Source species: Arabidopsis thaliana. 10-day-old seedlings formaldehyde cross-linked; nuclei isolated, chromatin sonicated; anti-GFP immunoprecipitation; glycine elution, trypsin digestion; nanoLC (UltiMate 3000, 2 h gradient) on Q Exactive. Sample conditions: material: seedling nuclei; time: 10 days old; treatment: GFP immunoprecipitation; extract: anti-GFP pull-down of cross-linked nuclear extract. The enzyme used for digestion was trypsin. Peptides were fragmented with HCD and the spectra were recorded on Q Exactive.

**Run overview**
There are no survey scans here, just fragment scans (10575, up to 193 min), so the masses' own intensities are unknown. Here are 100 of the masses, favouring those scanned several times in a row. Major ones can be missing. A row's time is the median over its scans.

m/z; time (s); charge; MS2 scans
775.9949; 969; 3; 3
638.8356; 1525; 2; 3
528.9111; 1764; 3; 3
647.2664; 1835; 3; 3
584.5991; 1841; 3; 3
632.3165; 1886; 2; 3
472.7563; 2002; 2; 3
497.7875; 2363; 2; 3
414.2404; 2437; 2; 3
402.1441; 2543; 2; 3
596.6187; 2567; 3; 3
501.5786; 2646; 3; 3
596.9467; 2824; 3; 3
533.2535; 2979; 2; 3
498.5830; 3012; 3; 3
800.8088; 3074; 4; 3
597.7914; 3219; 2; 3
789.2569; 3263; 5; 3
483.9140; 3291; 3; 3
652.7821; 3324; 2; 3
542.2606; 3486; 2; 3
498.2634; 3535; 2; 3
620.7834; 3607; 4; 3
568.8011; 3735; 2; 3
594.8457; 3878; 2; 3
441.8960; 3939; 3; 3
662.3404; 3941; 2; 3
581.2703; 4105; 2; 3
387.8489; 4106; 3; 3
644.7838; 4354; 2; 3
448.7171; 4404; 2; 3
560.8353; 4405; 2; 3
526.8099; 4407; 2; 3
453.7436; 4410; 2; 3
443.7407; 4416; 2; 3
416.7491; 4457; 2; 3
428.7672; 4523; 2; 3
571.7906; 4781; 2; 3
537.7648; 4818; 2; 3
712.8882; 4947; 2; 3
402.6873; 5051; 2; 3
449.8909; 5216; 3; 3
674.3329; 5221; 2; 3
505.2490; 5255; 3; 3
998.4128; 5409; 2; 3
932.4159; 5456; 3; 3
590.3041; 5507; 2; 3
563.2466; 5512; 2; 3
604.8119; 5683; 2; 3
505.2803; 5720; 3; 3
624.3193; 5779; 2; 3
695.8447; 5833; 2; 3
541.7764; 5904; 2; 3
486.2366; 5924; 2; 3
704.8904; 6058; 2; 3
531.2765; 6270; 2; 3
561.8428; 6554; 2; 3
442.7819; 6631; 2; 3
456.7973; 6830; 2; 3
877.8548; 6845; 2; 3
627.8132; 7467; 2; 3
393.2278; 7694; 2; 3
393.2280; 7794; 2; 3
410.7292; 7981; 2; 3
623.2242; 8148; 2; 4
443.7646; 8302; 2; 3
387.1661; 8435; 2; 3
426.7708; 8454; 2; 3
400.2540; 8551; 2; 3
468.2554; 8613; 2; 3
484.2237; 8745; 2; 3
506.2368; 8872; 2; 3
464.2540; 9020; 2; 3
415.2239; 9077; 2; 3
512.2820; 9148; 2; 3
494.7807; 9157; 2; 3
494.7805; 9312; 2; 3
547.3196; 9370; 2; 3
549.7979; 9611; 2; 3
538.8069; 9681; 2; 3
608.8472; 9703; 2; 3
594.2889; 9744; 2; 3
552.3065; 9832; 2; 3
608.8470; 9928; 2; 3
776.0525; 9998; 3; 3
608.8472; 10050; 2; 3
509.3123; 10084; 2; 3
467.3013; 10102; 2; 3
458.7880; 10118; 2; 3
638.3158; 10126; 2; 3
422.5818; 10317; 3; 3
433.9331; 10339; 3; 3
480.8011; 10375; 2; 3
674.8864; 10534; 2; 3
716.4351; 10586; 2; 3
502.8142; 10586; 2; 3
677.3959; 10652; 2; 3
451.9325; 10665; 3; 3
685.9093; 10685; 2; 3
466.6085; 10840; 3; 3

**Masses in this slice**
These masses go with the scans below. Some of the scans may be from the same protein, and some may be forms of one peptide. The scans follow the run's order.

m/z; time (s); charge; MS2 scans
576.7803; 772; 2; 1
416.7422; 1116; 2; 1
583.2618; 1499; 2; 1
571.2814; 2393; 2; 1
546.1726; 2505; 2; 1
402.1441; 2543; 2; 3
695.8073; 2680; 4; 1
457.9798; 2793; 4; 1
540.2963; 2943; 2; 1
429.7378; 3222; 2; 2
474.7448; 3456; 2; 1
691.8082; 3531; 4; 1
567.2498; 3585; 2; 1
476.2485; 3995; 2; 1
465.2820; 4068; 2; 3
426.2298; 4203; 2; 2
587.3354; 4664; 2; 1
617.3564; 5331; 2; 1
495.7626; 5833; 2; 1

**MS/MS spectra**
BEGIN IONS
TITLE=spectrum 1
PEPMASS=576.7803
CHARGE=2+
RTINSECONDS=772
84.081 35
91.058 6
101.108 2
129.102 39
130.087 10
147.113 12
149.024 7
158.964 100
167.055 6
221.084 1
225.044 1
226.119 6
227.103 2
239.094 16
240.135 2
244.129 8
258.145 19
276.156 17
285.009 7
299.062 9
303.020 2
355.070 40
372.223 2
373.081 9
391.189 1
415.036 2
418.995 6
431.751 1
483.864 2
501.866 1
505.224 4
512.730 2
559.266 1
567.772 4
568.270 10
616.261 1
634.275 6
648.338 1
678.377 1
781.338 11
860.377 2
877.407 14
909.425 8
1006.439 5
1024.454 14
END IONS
Identified fragments:
* 147.11 = y1+
* 276.16 = y2+
* 391.19 = y3+
* 505.22 = y4+
* 634.28 = y5+
* 781.34 = y6+
* 909.43 = y7+
* 1024.45 = y8+
* 512.73 = y8++
* 244.13 = b2+
* 372.22 = b3+
* 648.34 = b5+
* 877.41 = b7+
* 1006.44 = b8+
* 129.10 = y1-H2O+
* 130.09 = y1-NH3+
* 258.15 = y2-H2O+
* 616.26 = y5-H2O+
* 226.12 = b2-H2O+
* 227.10 = b2-NH3+
* 860.38 = b7-NH3+
* 101.11 = a1+
* 567.77 = precursor-H2O++
* 568.27 = precursor-NH3++
* 84.08 = imm K-NH3
Top candidate: KDKFENDEK
Probability correct: 99%
Could also be: none close

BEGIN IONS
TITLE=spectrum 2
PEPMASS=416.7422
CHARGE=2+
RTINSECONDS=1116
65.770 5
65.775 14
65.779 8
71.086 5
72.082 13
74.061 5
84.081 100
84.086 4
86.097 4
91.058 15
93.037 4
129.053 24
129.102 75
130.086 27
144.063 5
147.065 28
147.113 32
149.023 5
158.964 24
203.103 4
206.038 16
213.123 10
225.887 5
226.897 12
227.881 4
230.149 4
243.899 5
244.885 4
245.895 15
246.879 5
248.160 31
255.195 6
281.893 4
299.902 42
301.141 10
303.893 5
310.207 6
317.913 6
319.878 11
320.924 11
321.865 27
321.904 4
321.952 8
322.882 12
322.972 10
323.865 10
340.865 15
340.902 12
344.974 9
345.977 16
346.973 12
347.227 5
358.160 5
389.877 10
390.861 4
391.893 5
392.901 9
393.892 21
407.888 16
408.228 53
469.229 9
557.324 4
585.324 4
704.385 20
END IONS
Identified fragments:
* 147.11 = y1+
* 248.16 = y2+
* 347.23 = y3+
* 704.39 = y6+
* 585.32 = b5+
* 129.10 = y1-H2O+
* 130.09 = y1-NH3+
* 557.32 = y5-H2O+
* 469.23 = b4-NH3+
* 230.15 = a2+
* 408.23 = precursor-NH3++
* 358.16 = internal EDI
* 72.08 = imm V
* 74.06 = imm T
* 84.08 = imm K-NH3
* 86.10 = imm L/I
Top candidate: KEDIVTK
Probability correct: 90%
Could also be: none close

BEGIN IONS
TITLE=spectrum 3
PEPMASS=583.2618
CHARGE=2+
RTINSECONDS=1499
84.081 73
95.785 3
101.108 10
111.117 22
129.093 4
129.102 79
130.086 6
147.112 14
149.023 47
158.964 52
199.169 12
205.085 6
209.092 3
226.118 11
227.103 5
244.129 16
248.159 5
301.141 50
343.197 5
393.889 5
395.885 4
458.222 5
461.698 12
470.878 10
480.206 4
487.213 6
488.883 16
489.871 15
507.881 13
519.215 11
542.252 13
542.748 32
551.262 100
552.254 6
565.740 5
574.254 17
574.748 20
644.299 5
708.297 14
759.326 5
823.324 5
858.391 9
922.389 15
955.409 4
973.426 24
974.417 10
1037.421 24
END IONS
Identified fragments:
* 147.11 = y1+
* 248.16 = y2+
* 823.32 = y7+
* 922.39 = y8+
* 461.70 = y8++
* 1037.42 = y9+
* 519.22 = y9++
* 244.13 = b2+
* 343.20 = b3+
* 480.21 = b4+
* 129.10 = y1-H2O+
* 130.09 = y1-NH3+
* 759.33 = y7-CH4SO+
* 858.39 = y8-CH4SO+
* 973.43 = y9-CH4SO+
* 487.21 = y9-CH4SO++
* 226.12 = b2-H2O+
* 227.10 = b2-NH3+
* 955.41 = b9-CH4SO+
* 101.11 = a1+
* 551.26 = precursor-CH4SO++
* 574.25 = precursor-H2O++
* 574.75 = precursor-NH3++
* 84.08 = imm K-NH3
Top candidate: KDVDGAYM[+15.9949]TK with a sodium ion in place of a proton (+21.982 Da); the site is not settled
Probability correct: 90%
Could also be: none close

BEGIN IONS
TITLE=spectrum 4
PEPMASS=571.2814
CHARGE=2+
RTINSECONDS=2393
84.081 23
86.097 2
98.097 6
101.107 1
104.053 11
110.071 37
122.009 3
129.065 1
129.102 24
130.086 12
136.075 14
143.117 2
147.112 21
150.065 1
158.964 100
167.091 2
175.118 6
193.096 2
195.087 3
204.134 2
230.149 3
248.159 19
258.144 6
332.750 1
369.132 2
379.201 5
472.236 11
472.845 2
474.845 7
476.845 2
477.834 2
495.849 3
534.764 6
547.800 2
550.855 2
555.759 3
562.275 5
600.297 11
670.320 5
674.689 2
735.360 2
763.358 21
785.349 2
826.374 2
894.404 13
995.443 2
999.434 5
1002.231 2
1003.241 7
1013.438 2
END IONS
Identified fragments:
* 147.11 = y1+
* 248.16 = y2+
* 379.20 = y3+
* 670.32 = y6+
* 785.35 = y7+
* 999.43 = y9+
* 258.14 = b2+
* 472.24 = b4+
* 600.30 = b6+
* 763.36 = b7+
* 894.40 = b8+
* 995.44 = b9+
* 129.10 = y1-H2O+
* 130.09 = y1-NH3+
* 230.15 = a2+
* 735.36 = a7+
* 562.28 = precursor-H2O++
* 84.08 = imm K-NH3
* 101.11 = imm K
* 104.05 = imm M
* 136.08 = imm Y
Top candidate: K[+14.0157]DVDGAYMTK
Probability correct: 90%
Could also be: none close

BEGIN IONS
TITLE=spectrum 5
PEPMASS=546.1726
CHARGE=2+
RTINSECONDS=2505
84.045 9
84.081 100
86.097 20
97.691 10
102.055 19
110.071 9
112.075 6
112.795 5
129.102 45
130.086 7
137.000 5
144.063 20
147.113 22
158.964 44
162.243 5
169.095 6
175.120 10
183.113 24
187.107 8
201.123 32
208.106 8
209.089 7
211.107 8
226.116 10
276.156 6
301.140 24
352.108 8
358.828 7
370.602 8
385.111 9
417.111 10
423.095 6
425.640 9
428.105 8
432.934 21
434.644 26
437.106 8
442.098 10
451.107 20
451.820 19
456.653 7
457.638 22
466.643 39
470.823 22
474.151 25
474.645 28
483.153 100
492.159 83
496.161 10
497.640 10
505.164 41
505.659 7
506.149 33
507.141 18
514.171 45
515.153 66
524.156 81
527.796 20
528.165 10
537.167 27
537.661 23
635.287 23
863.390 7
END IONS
Identified fragments: no assignments
Top candidate: unassigned

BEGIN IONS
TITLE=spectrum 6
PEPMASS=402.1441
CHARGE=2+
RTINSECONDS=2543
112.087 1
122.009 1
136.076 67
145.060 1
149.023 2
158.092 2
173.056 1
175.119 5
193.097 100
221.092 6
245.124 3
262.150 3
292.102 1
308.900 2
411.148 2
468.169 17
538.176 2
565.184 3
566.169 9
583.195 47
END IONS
Identified fragments:
* 175.12 = y1+
* 262.15 = y2+
* 411.15 = y3+
* 468.17 = y4+
* 583.20 = y5+
* 292.10 = y5++
* 221.09 = b2+
* 158.09 = y1-NH3+
* 245.12 = y2-NH3+
* 565.18 = y5-H2O+
* 566.17 = y5-NH3+
* 193.10 = a2+
* 145.06 = internal N[+0.9840]G-CO
* 173.06 = internal N[+0.9840]G
* 112.09 = imm R-NH3
* 136.08 = imm Y
Top candidate: GYN[+0.9840]GC[+45.9877]SR
Probability correct: 90%
Could also be: none close

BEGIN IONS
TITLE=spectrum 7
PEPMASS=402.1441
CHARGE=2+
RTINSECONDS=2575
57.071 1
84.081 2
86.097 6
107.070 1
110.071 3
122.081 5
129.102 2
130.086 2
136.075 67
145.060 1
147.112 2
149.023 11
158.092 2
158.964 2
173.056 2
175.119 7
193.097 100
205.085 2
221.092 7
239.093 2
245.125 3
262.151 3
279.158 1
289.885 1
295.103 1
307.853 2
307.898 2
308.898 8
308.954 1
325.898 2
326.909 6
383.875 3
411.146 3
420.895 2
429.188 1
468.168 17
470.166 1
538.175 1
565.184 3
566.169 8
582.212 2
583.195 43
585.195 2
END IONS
The same precursor as scan 6. Recurring here: that scan's b2+, y1+, y2+, y3+, y4+ and y5+.
Identified fragments:
* 175.12 = y1+
* 262.15 = y2+
* 411.15 = y3+
* 468.17 = y4+
* 583.20 = y5+
* 221.09 = b2+
* 158.09 = y1-NH3+
* 245.13 = y2-NH3+
* 565.18 = y5-H2O+
* 566.17 = y5-NH3+
* 193.10 = a2+
* 145.06 = internal N[+0.9840]G-CO
* 173.06 = internal N[+0.9840]G
* 136.08 = imm Y
Top candidate: GYN[+0.9840]GC[+45.9877]SR
Probability correct: 90%
Could also be: none close

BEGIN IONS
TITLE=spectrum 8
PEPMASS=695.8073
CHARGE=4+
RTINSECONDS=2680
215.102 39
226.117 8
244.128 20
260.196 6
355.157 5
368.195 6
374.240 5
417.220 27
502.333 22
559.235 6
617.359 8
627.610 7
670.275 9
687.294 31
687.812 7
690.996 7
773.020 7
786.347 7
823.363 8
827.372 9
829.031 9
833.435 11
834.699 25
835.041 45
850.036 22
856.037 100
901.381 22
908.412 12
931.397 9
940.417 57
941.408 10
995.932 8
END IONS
Identified fragments:
* 260.20 = y2+
* 374.24 = y3+
* 502.33 = y4+
* 617.36 = y5+
* 833.44 = y7+
* 417.22 = y7++
* 670.28 = y11++
* 827.37 = y14++
* 940.42 = y16++
* 856.04 = y22+++
* 215.10 = b2+
* 901.38 = b8+
* 908.41 = y16-CH4SO++
* 931.40 = y16-H2O++
* 995.93 = y17-NH3++
* 244.13 = a3+
* 226.12 = internal QP
* 355.16 = internal EQP
Top candidate: DVGEDKEQPEADKM[+15.9949]DEDTDDKNLK
Probability correct: 90%
Could also be: none close

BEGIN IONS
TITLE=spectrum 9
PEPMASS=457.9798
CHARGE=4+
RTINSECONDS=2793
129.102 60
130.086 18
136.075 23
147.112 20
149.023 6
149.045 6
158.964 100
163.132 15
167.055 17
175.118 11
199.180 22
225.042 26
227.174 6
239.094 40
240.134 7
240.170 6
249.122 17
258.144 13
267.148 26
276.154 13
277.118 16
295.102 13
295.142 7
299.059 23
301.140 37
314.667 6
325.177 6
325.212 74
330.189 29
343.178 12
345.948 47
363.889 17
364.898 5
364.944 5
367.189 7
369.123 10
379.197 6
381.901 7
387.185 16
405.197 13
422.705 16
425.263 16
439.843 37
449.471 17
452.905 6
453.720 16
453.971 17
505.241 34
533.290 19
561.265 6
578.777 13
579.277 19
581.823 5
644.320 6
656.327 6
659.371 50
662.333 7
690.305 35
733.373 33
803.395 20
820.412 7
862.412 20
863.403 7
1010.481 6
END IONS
Identified fragments:
* 147.11 = y1+
* 276.15 = y2+
* 405.20 = y3+
* 533.29 = y4+
* 267.15 = y4++
* 662.33 = y5+
* 733.37 = y6+
* 367.19 = y6++
* 862.41 = y7+
* 505.24 = y8++
* 578.78 = y9++
* 129.10 = b2++
* 820.41 = b7+
* 130.09 = y1-NH3+
* 258.14 = y2-H2O+
* 387.19 = y3-H2O+
* 644.32 = y5-H2O+
* 422.71 = y7-H2O++
* 240.17 = b2-NH3+
* 656.33 = b6-NH3+
* 803.40 = b7-NH3+
* 453.72 = precursor-NH3++++
* 453.97 = precursor-NH3++++ isotope
* 579.28 = y9++ isotope
Top candidate: KKTEGEFFEAEKEEK
Probability correct: 99%
Could also be: none close

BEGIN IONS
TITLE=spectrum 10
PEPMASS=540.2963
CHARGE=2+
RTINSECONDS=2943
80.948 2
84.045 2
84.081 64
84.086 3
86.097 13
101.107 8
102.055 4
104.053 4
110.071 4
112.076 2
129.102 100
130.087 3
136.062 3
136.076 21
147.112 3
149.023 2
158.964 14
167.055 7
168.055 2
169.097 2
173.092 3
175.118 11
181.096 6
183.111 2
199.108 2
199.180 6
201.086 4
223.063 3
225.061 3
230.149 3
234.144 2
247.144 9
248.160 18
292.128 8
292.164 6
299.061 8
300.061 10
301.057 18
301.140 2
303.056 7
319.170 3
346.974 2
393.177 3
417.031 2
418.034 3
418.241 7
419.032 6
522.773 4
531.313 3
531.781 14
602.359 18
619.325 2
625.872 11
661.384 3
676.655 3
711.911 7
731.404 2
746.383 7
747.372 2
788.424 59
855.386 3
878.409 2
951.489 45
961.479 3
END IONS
Identified fragments:
* 175.12 = y1+
* 319.17 = y3+
* 418.24 = y4+
* 602.36 = y6+
* 731.40 = y7+
* 788.42 = y8+
* 951.49 = y9+
* 292.16 = b2+
* 101.11 = a1+
* 531.78 = precursor-NH3++
* 84.05 = imm E-H2O
* 84.08 = imm K-NH3
* 86.10 = imm L/I
* 102.06 = imm E
* 136.08 = imm Y
Top candidate: KYGEALVGSR
Probability correct: 99%
Could also be: none close

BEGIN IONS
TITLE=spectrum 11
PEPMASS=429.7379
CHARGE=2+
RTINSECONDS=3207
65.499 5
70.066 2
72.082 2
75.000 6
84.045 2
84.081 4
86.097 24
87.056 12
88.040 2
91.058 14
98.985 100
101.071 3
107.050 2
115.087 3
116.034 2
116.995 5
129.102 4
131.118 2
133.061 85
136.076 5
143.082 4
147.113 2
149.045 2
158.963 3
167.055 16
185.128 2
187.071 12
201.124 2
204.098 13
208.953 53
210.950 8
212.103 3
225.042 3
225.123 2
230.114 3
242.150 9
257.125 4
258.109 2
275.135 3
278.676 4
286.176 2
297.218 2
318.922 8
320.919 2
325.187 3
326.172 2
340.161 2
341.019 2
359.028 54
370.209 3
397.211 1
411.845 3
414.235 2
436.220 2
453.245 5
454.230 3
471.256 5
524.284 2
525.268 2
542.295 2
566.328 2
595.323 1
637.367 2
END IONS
Identified fragments: no assignments
Top candidate: none found

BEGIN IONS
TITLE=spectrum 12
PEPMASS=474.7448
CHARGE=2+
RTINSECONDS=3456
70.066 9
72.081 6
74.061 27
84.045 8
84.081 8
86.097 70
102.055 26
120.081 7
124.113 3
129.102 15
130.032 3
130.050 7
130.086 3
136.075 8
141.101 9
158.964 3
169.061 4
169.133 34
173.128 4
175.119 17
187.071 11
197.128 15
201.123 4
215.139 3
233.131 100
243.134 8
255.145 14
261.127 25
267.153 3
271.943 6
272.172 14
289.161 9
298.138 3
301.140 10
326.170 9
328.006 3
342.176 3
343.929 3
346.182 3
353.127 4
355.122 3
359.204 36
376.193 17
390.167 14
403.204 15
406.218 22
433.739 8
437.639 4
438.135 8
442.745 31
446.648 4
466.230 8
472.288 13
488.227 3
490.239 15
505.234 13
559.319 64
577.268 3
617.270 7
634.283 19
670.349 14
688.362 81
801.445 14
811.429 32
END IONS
Identified fragments:
* 175.12 = y1+
* 272.17 = y2+
* 359.20 = y3+
* 472.29 = y4+
* 559.32 = y5+
* 688.36 = y6+
* 801.45 = y7+
* 261.13 = b2+
* 390.17 = b3+
* 255.15 = y2-NH3+
* 342.18 = y3-NH3+
* 670.35 = y6-H2O+
* 197.13 = b2-CH4SO+
* 326.17 = b3-CH4SO+
* 233.13 = a2+
* 442.75 = precursor-CH4SO++
* 466.23 = precursor-NH3++
* 173.13 = internal SI-CO
* 201.12 = internal SI
* 215.14 = internal LE-CO
* 243.13 = internal LE
* 70.07 = imm P
* 84.05 = imm E-H2O
* 86.10 = imm L/I
* 102.06 = imm E
Top candidate: M[+15.9949]LESISPR
Probability correct: 99%
Could also be: none close

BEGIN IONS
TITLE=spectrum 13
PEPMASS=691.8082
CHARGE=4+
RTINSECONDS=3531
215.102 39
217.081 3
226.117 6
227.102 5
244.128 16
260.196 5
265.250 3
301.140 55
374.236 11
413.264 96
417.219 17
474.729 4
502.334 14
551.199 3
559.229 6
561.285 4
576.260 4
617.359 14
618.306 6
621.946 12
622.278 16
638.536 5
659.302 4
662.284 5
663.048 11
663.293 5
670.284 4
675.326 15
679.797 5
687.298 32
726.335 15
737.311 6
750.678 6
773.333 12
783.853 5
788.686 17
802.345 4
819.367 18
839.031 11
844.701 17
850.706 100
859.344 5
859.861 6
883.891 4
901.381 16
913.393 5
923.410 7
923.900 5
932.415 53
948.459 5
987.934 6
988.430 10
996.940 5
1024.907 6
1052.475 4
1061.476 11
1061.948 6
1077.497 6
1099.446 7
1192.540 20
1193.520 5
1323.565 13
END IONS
Against scan 8, the neutral mass is about 16.00 Da lighter. Shared peaks include that scan's b2+, b8+, y2+, y3+, y4+, y5+ and y7++. Moved by the same mass, divided by the ion's charge: that scan's y11++ to 662.28, y14++ to 819.37, y16++ to 932.42, y22+++ to 850.71.
Identified fragments:
* 260.20 = y2+
* 374.24 = y3+
* 502.33 = y4+
* 617.36 = y5+
* 417.22 = y7++
* 948.46 = y8+
* 474.73 = y8++
* 1077.50 = y9+
* 1192.54 = y10+
* 1323.57 = y11+
* 662.28 = y11++
* 726.34 = y12++
* 783.85 = y13++
* 819.37 = y14++
* 883.89 = y15++
* 932.42 = y16++
* 621.95 = y16+++
* 788.69 = y20+++
* 850.71 = y22+++
* 663.05 = y23++++
* 215.10 = b2+
* 773.33 = b7+
* 901.38 = b8+
* 923.41 = y16-H2O++
* 923.90 = y16-NH3++
* 987.93 = y17-NH3++
* 244.13 = a3+
* 687.30 = precursor-H2O++++
* 217.08 = internal DT
* 226.12 = internal QP
* 227.10 = internal PE
* 622.28 = y16+++ isotope
* 663.29 = y23++++ isotope
* 988.43 = y17-NH3++ isotope
Top candidate: DVGEDKEQPEADKMDEDTDDKNLK
Probability correct: 99%
Could also be: none close

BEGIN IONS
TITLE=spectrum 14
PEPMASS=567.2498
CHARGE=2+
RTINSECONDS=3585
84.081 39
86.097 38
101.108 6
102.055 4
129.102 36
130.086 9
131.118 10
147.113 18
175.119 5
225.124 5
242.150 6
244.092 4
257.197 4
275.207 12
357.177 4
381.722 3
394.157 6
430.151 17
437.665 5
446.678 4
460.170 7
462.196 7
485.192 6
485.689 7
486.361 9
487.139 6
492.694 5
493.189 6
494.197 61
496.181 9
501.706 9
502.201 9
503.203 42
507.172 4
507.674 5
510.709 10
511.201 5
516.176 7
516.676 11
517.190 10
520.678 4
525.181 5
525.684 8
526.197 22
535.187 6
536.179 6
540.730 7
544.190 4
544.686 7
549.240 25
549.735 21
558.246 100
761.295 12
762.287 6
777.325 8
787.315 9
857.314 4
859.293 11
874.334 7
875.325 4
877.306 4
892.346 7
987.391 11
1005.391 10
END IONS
Identified fragments:
* 147.11 = y1+
* 275.21 = y2+
* 777.33 = y5+
* 892.35 = y6+
* 446.68 = y6++
* 510.71 = y7++
* 242.15 = b2+
* 357.18 = b3+
* 859.29 = b6+
* 987.39 = b7+
* 494.20 = b7++
* 129.10 = y1-H2O+
* 130.09 = y1-NH3+
* 257.20 = y2-H2O+
* 874.33 = y6-H2O+
* 875.33 = y6-NH3+
* 501.71 = y7-H2O++
* 225.12 = b2-NH3+
* 485.19 = b7-H2O++
* 485.69 = b7-NH3++
* 558.25 = precursor-H2O++
* 244.09 = internal QD
* 84.08 = imm K-NH3
* 86.10 = imm L/I
* 101.11 = imm K
Top candidate: IQDWYDKK with a calcium ion in place of two protons (+37.947 Da); the site is not settled
Probability correct: 90%
Could also be: none close

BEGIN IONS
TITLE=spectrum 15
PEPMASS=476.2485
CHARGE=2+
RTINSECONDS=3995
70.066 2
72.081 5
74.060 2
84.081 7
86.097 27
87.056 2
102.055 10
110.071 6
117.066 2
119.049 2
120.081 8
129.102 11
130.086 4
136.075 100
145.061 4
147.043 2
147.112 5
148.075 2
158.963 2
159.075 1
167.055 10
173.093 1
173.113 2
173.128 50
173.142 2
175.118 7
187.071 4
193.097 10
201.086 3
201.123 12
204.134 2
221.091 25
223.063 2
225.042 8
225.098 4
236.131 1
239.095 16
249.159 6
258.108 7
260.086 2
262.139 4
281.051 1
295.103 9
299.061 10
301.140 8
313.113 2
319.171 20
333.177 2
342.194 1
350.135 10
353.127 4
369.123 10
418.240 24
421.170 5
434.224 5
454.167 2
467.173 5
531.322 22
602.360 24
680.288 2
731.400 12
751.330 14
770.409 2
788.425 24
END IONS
Against scan 10, this peptide measures about 128.10 Da lighter. Recurring here: scan 10's y1+, y3+, y4+, y6+, y7+ and y8+.
Identified fragments:
* 175.12 = y1+
* 319.17 = y3+
* 418.24 = y4+
* 531.32 = y5+
* 602.36 = y6+
* 731.40 = y7+
* 788.43 = y8+
* 221.09 = b2+
* 350.14 = b3+
* 421.17 = b4+
* 770.41 = y8-H2O+
* 193.10 = a2+
* 117.07 = internal GS-CO
* 145.06 = internal GS
* 159.08 = internal GE-CO
* 173.09 = internal EA-CO
* 187.07 = internal GE
* 201.09 = internal EA
* 258.11 = internal GEA
* 72.08 = imm V
* 86.10 = imm L/I
* 102.06 = imm E
* 136.08 = imm Y
Top candidate: YGEALVGSR
Probability correct: 99%
Could also be: none close

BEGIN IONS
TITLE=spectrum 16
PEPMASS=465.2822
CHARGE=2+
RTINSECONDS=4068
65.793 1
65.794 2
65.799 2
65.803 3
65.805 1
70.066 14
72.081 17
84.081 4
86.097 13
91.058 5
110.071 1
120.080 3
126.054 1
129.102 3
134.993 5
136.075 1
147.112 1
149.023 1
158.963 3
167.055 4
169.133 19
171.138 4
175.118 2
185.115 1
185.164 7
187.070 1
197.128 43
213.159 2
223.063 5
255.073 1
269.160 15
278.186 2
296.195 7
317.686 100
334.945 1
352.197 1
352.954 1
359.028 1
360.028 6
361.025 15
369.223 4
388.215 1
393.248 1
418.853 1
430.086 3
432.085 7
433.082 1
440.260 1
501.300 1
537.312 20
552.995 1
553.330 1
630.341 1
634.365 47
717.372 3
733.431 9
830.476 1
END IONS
Identified fragments:
* 175.12 = y1+
* 369.22 = y3+
* 440.26 = y4+
* 537.31 = y5+
* 269.16 = y5++
* 634.37 = y6+
* 317.69 = y6++
* 733.43 = y7+
* 197.13 = b2+
* 296.20 = b3+
* 393.25 = b4+
* 352.20 = y3-NH3+
* 278.19 = b3-H2O+
* 169.13 = a2+
* 70.07 = imm P
* 72.08 = imm V
Top candidate: VPVPPAPPR
Probability correct: 99%
Could also be: none close

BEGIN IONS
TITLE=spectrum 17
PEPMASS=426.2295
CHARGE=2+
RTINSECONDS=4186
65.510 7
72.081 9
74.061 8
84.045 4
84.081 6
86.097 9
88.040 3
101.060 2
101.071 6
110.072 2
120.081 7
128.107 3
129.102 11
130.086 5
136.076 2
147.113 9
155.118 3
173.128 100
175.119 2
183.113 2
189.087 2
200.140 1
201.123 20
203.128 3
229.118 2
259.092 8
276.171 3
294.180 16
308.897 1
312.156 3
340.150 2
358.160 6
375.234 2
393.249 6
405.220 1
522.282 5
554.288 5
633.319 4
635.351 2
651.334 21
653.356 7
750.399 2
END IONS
Identified fragments:
* 147.11 = y1+
* 294.18 = y2+
* 393.25 = y3+
* 651.33 = y5+
* 750.40 = y6+
* 201.12 = b2+
* 129.10 = y1-H2O+
* 130.09 = y1-NH3+
* 276.17 = y2-H2O+
* 633.32 = y5-H2O+
* 183.11 = b2-H2O+
* 312.16 = b3-H2O+
* 74.06 = a1+
* 173.13 = a2+
* 229.12 = internal VE
* 259.09 = internal EE
* 340.15 = internal VEE-H2O
* 358.16 = internal VEE
* 72.08 = imm V
* 84.05 = imm E-H2O
* 84.08 = imm K-NH3
* 120.08 = imm F
Top candidate: TVEEVFK
Probability correct: 99%
Could also be: none close

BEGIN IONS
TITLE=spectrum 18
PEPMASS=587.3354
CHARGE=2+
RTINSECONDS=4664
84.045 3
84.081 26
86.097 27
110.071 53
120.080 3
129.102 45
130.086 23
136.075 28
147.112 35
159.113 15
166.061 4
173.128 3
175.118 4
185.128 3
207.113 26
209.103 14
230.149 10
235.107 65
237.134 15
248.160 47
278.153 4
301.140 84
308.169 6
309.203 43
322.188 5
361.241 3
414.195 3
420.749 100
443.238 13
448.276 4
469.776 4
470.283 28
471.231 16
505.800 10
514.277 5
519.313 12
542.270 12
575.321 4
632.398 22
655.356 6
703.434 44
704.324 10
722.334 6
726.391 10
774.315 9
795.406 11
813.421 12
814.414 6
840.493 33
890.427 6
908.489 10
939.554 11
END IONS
Identified fragments:
* 147.11 = y1+
* 248.16 = y2+
* 361.24 = y3+
* 448.28 = y4+
* 519.31 = y5+
* 632.40 = y6+
* 703.43 = y7+
* 840.49 = y8+
* 420.75 = y8++
* 939.55 = y9+
* 470.28 = y9++
* 505.80 = y10++
* 235.11 = b2+
* 471.23 = b4+
* 542.27 = b5+
* 655.36 = b6+
* 726.39 = b7+
* 813.42 = b8+
* 514.28 = b10++
* 129.10 = y1-H2O+
* 130.09 = y1-NH3+
* 230.15 = y2-H2O+
* 795.41 = b8-H2O+
* 908.49 = b9-H2O+
* 207.11 = a2+
* 443.24 = a4+
* 185.13 = internal AL
* 209.10 = internal HA
* 237.13 = internal VH
* 308.17 = internal AVH
* 322.19 = internal HAL
* 84.08 = imm K-NH3
* 86.10 = imm L/I
* 110.07 = imm H
* 136.08 = imm Y
Top candidate: YAVHALASITK
Probability correct: 99%
Could also be: none close

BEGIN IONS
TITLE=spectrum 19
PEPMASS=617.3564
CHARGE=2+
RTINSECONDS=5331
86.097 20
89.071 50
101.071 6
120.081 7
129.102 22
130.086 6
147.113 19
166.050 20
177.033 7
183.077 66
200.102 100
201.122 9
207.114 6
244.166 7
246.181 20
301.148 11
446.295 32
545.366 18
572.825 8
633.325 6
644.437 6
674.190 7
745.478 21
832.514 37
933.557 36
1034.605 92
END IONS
Identified fragments:
* 147.11 = y1+
* 246.18 = y2+
* 446.30 = y4+
* 545.37 = y5+
* 644.44 = y6+
* 745.48 = y7+
* 832.51 = y8+
* 933.56 = y9+
* 1034.61 = y10+
* 200.10 = b2+
* 301.15 = b3+
* 129.10 = y1-H2O+
* 130.09 = y1-NH3+
* 572.83 = y11-H2O++
* 183.08 = b2-NH3+
* 201.12 = internal TV
* 86.10 = imm L/I
* 101.07 = imm Q
Top candidate: AQTTSTVVSLVK
Probability correct: 99%
Could also be: none close

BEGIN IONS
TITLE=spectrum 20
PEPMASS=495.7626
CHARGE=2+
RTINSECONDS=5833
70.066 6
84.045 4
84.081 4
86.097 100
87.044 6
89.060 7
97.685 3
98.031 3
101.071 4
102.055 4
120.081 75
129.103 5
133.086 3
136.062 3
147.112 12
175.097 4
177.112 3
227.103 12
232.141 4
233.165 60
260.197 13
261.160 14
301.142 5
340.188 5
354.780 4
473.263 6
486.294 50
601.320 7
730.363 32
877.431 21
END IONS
Identified fragments:
* 147.11 = y1+
* 260.20 = y2+
* 486.29 = y4+
* 601.32 = y5+
* 730.36 = y6+
* 877.43 = y7+
* 261.16 = b2+
* 129.10 = y1-H2O+
* 233.17 = a2+
* 227.10 = internal PE
* 340.19 = internal PEL
* 70.07 = imm P
* 84.05 = imm E-H2O
* 84.08 = imm K-NH3
* 86.10 = imm L/I
* 102.06 = imm E
* 120.08 = imm F
Top candidate: LFEDPELK
Probability correct: 99%
Could also be: none close

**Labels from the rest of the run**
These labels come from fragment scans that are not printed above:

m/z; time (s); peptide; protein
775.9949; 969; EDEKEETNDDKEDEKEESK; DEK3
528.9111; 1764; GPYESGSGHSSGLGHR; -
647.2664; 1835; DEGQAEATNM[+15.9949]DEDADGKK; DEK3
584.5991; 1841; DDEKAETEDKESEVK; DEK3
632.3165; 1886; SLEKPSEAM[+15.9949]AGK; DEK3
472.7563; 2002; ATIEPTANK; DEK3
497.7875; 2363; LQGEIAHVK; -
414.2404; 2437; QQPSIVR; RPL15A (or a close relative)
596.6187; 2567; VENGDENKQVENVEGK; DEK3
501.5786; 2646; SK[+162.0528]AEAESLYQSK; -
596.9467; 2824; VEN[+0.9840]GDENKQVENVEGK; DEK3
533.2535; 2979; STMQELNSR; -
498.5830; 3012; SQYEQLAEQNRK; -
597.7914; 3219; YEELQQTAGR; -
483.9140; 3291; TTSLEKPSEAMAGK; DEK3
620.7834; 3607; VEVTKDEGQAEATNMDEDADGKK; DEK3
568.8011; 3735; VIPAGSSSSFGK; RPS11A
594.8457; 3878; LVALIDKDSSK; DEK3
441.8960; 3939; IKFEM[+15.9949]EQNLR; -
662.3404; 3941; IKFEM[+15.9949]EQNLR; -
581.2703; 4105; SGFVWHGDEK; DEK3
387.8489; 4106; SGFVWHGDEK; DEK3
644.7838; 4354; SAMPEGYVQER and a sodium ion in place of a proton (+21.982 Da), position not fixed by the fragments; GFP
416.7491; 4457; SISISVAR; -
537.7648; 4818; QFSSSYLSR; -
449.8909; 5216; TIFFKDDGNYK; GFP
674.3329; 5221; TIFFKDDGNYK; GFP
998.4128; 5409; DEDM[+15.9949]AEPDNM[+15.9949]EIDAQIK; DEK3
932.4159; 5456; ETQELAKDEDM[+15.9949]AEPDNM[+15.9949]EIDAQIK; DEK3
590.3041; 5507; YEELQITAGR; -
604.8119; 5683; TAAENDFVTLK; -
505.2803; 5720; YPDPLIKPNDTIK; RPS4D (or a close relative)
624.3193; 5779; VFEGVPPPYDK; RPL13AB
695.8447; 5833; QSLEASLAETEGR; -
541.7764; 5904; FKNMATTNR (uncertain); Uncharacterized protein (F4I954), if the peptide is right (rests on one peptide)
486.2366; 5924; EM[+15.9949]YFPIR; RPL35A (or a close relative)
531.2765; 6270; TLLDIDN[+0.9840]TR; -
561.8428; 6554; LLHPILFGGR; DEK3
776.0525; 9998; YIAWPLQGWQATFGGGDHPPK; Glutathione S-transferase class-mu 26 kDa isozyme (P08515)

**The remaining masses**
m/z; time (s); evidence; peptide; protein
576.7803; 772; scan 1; KDKFENDEK; RPS31
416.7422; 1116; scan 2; KEDIVTK; DEK4
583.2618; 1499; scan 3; KDVDGAYM[+15.9949]TK with a sodium ion in place of a proton (+21.982 Da) (unlocalised); -
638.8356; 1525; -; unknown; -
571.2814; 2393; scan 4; K[+14.0157]DVDGAYMTK; -
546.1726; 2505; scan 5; unknown; -
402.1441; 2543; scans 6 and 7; GYN[+0.9840]GC[+45.9877]SR; GRP3
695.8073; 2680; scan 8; DVGEDKEQPEADKM[+15.9949]DEDTDDKNLK; DEK4
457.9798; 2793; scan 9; KKTEGEFFEAEKEEK; RPL6B (or a close relative)
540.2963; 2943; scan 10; KYGEALVGSR; Tudor/PWWP/MBT superfamily protein (Q9LEU5)
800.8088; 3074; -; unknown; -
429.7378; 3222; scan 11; unknown; -
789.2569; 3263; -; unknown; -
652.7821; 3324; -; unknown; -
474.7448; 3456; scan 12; M[+15.9949]LESISPR; PDS5A
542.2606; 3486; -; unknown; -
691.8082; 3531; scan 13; DVGEDKEQPEADKMDEDTDDKNLK; DEK4
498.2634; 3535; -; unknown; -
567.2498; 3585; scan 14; IQDWYDKK with a calcium ion in place of two protons (+37.947 Da) (unlocalised); -
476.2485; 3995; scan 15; YGEALVGSR; Tudor/PWWP/MBT superfamily protein (Q9LEU5)
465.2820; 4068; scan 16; VPVPPAPPR; RPS31
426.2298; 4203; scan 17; TVEEVFK; AL3
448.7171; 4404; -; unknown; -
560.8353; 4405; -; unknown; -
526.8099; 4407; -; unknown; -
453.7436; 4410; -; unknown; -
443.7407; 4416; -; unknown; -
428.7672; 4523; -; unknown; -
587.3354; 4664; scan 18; YAVHALASITK; PDS5A
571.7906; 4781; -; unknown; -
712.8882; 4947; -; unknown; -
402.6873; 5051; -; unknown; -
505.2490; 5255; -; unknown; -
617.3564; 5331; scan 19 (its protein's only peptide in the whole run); AQTTSTVVSLVK; hypothetical protein (A0A7G2FCX3) (rests on one peptide)
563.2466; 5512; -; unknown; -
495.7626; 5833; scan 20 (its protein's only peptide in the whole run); LFEDPELK; REM19 (rests on one peptide)
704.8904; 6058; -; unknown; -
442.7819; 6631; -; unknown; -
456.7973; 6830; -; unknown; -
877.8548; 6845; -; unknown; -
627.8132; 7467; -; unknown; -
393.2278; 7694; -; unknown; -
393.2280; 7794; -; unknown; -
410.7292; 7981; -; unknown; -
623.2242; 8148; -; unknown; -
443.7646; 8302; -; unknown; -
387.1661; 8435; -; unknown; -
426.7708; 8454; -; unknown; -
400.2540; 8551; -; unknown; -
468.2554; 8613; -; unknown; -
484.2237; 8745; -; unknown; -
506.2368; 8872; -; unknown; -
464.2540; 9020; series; likely an ethoxylated polymer, in a series with steps of C2H4O; -
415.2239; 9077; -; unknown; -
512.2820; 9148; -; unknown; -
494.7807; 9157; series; likely an ethoxylated polymer, in a series with steps of C2H4O; -
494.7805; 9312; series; likely an ethoxylated polymer, in a series with steps of C2H4O; -
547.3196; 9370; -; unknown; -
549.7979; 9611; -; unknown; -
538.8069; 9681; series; likely an ethoxylated polymer, in a series with steps of C2H4O; -
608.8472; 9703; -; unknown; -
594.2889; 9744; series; likely an ethoxylated polymer, in a series with steps of C2H4O; -
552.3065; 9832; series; likely an ethoxylated polymer, in a series with steps of C2H4O; -
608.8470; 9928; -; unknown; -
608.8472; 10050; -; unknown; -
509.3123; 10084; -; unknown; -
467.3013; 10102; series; likely an ethoxylated polymer, in a series with steps of C2H4O; -
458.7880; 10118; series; likely an ethoxylated polymer, in a series with steps of C2H4O; -
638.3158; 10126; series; likely an ethoxylated polymer, in a series with steps of C2H4O; -
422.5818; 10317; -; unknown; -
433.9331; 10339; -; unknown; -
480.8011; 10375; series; likely an ethoxylated polymer, in a series with steps of C2H4O; -
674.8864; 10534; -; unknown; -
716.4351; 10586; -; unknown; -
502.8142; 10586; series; likely an ethoxylated polymer, in a series with steps of C2H4O; -
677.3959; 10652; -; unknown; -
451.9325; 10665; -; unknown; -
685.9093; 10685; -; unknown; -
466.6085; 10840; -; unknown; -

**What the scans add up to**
- Scans 1 and 16: 2 peptides of Small ribosomal subunit protein bTHXc (RPS31, O80439). These scans cover residues 89-106 of its 118 residues.
- Scans 2, 8 and 13: 2 peptides of DEK domain-containing chromatin-associated protein 4 (DEK4, F4K4Y5). These scans cover residues 84-107 and 454-460 of its 778 residues.
- Scans 10 and 15: 2 peptides of Tudor/PWWP/MBT superfamily protein (At5g10950, Q9LEU5). These scans cover residues 32-41 of its 395 residues.
- Scans 12 and 18: 2 peptides of Sister chromatid cohesion protein PDS5 homolog A (PDS5A, B6EUB3). These scans cover residues 708-718 and 1294-1301 of its 1605 residues.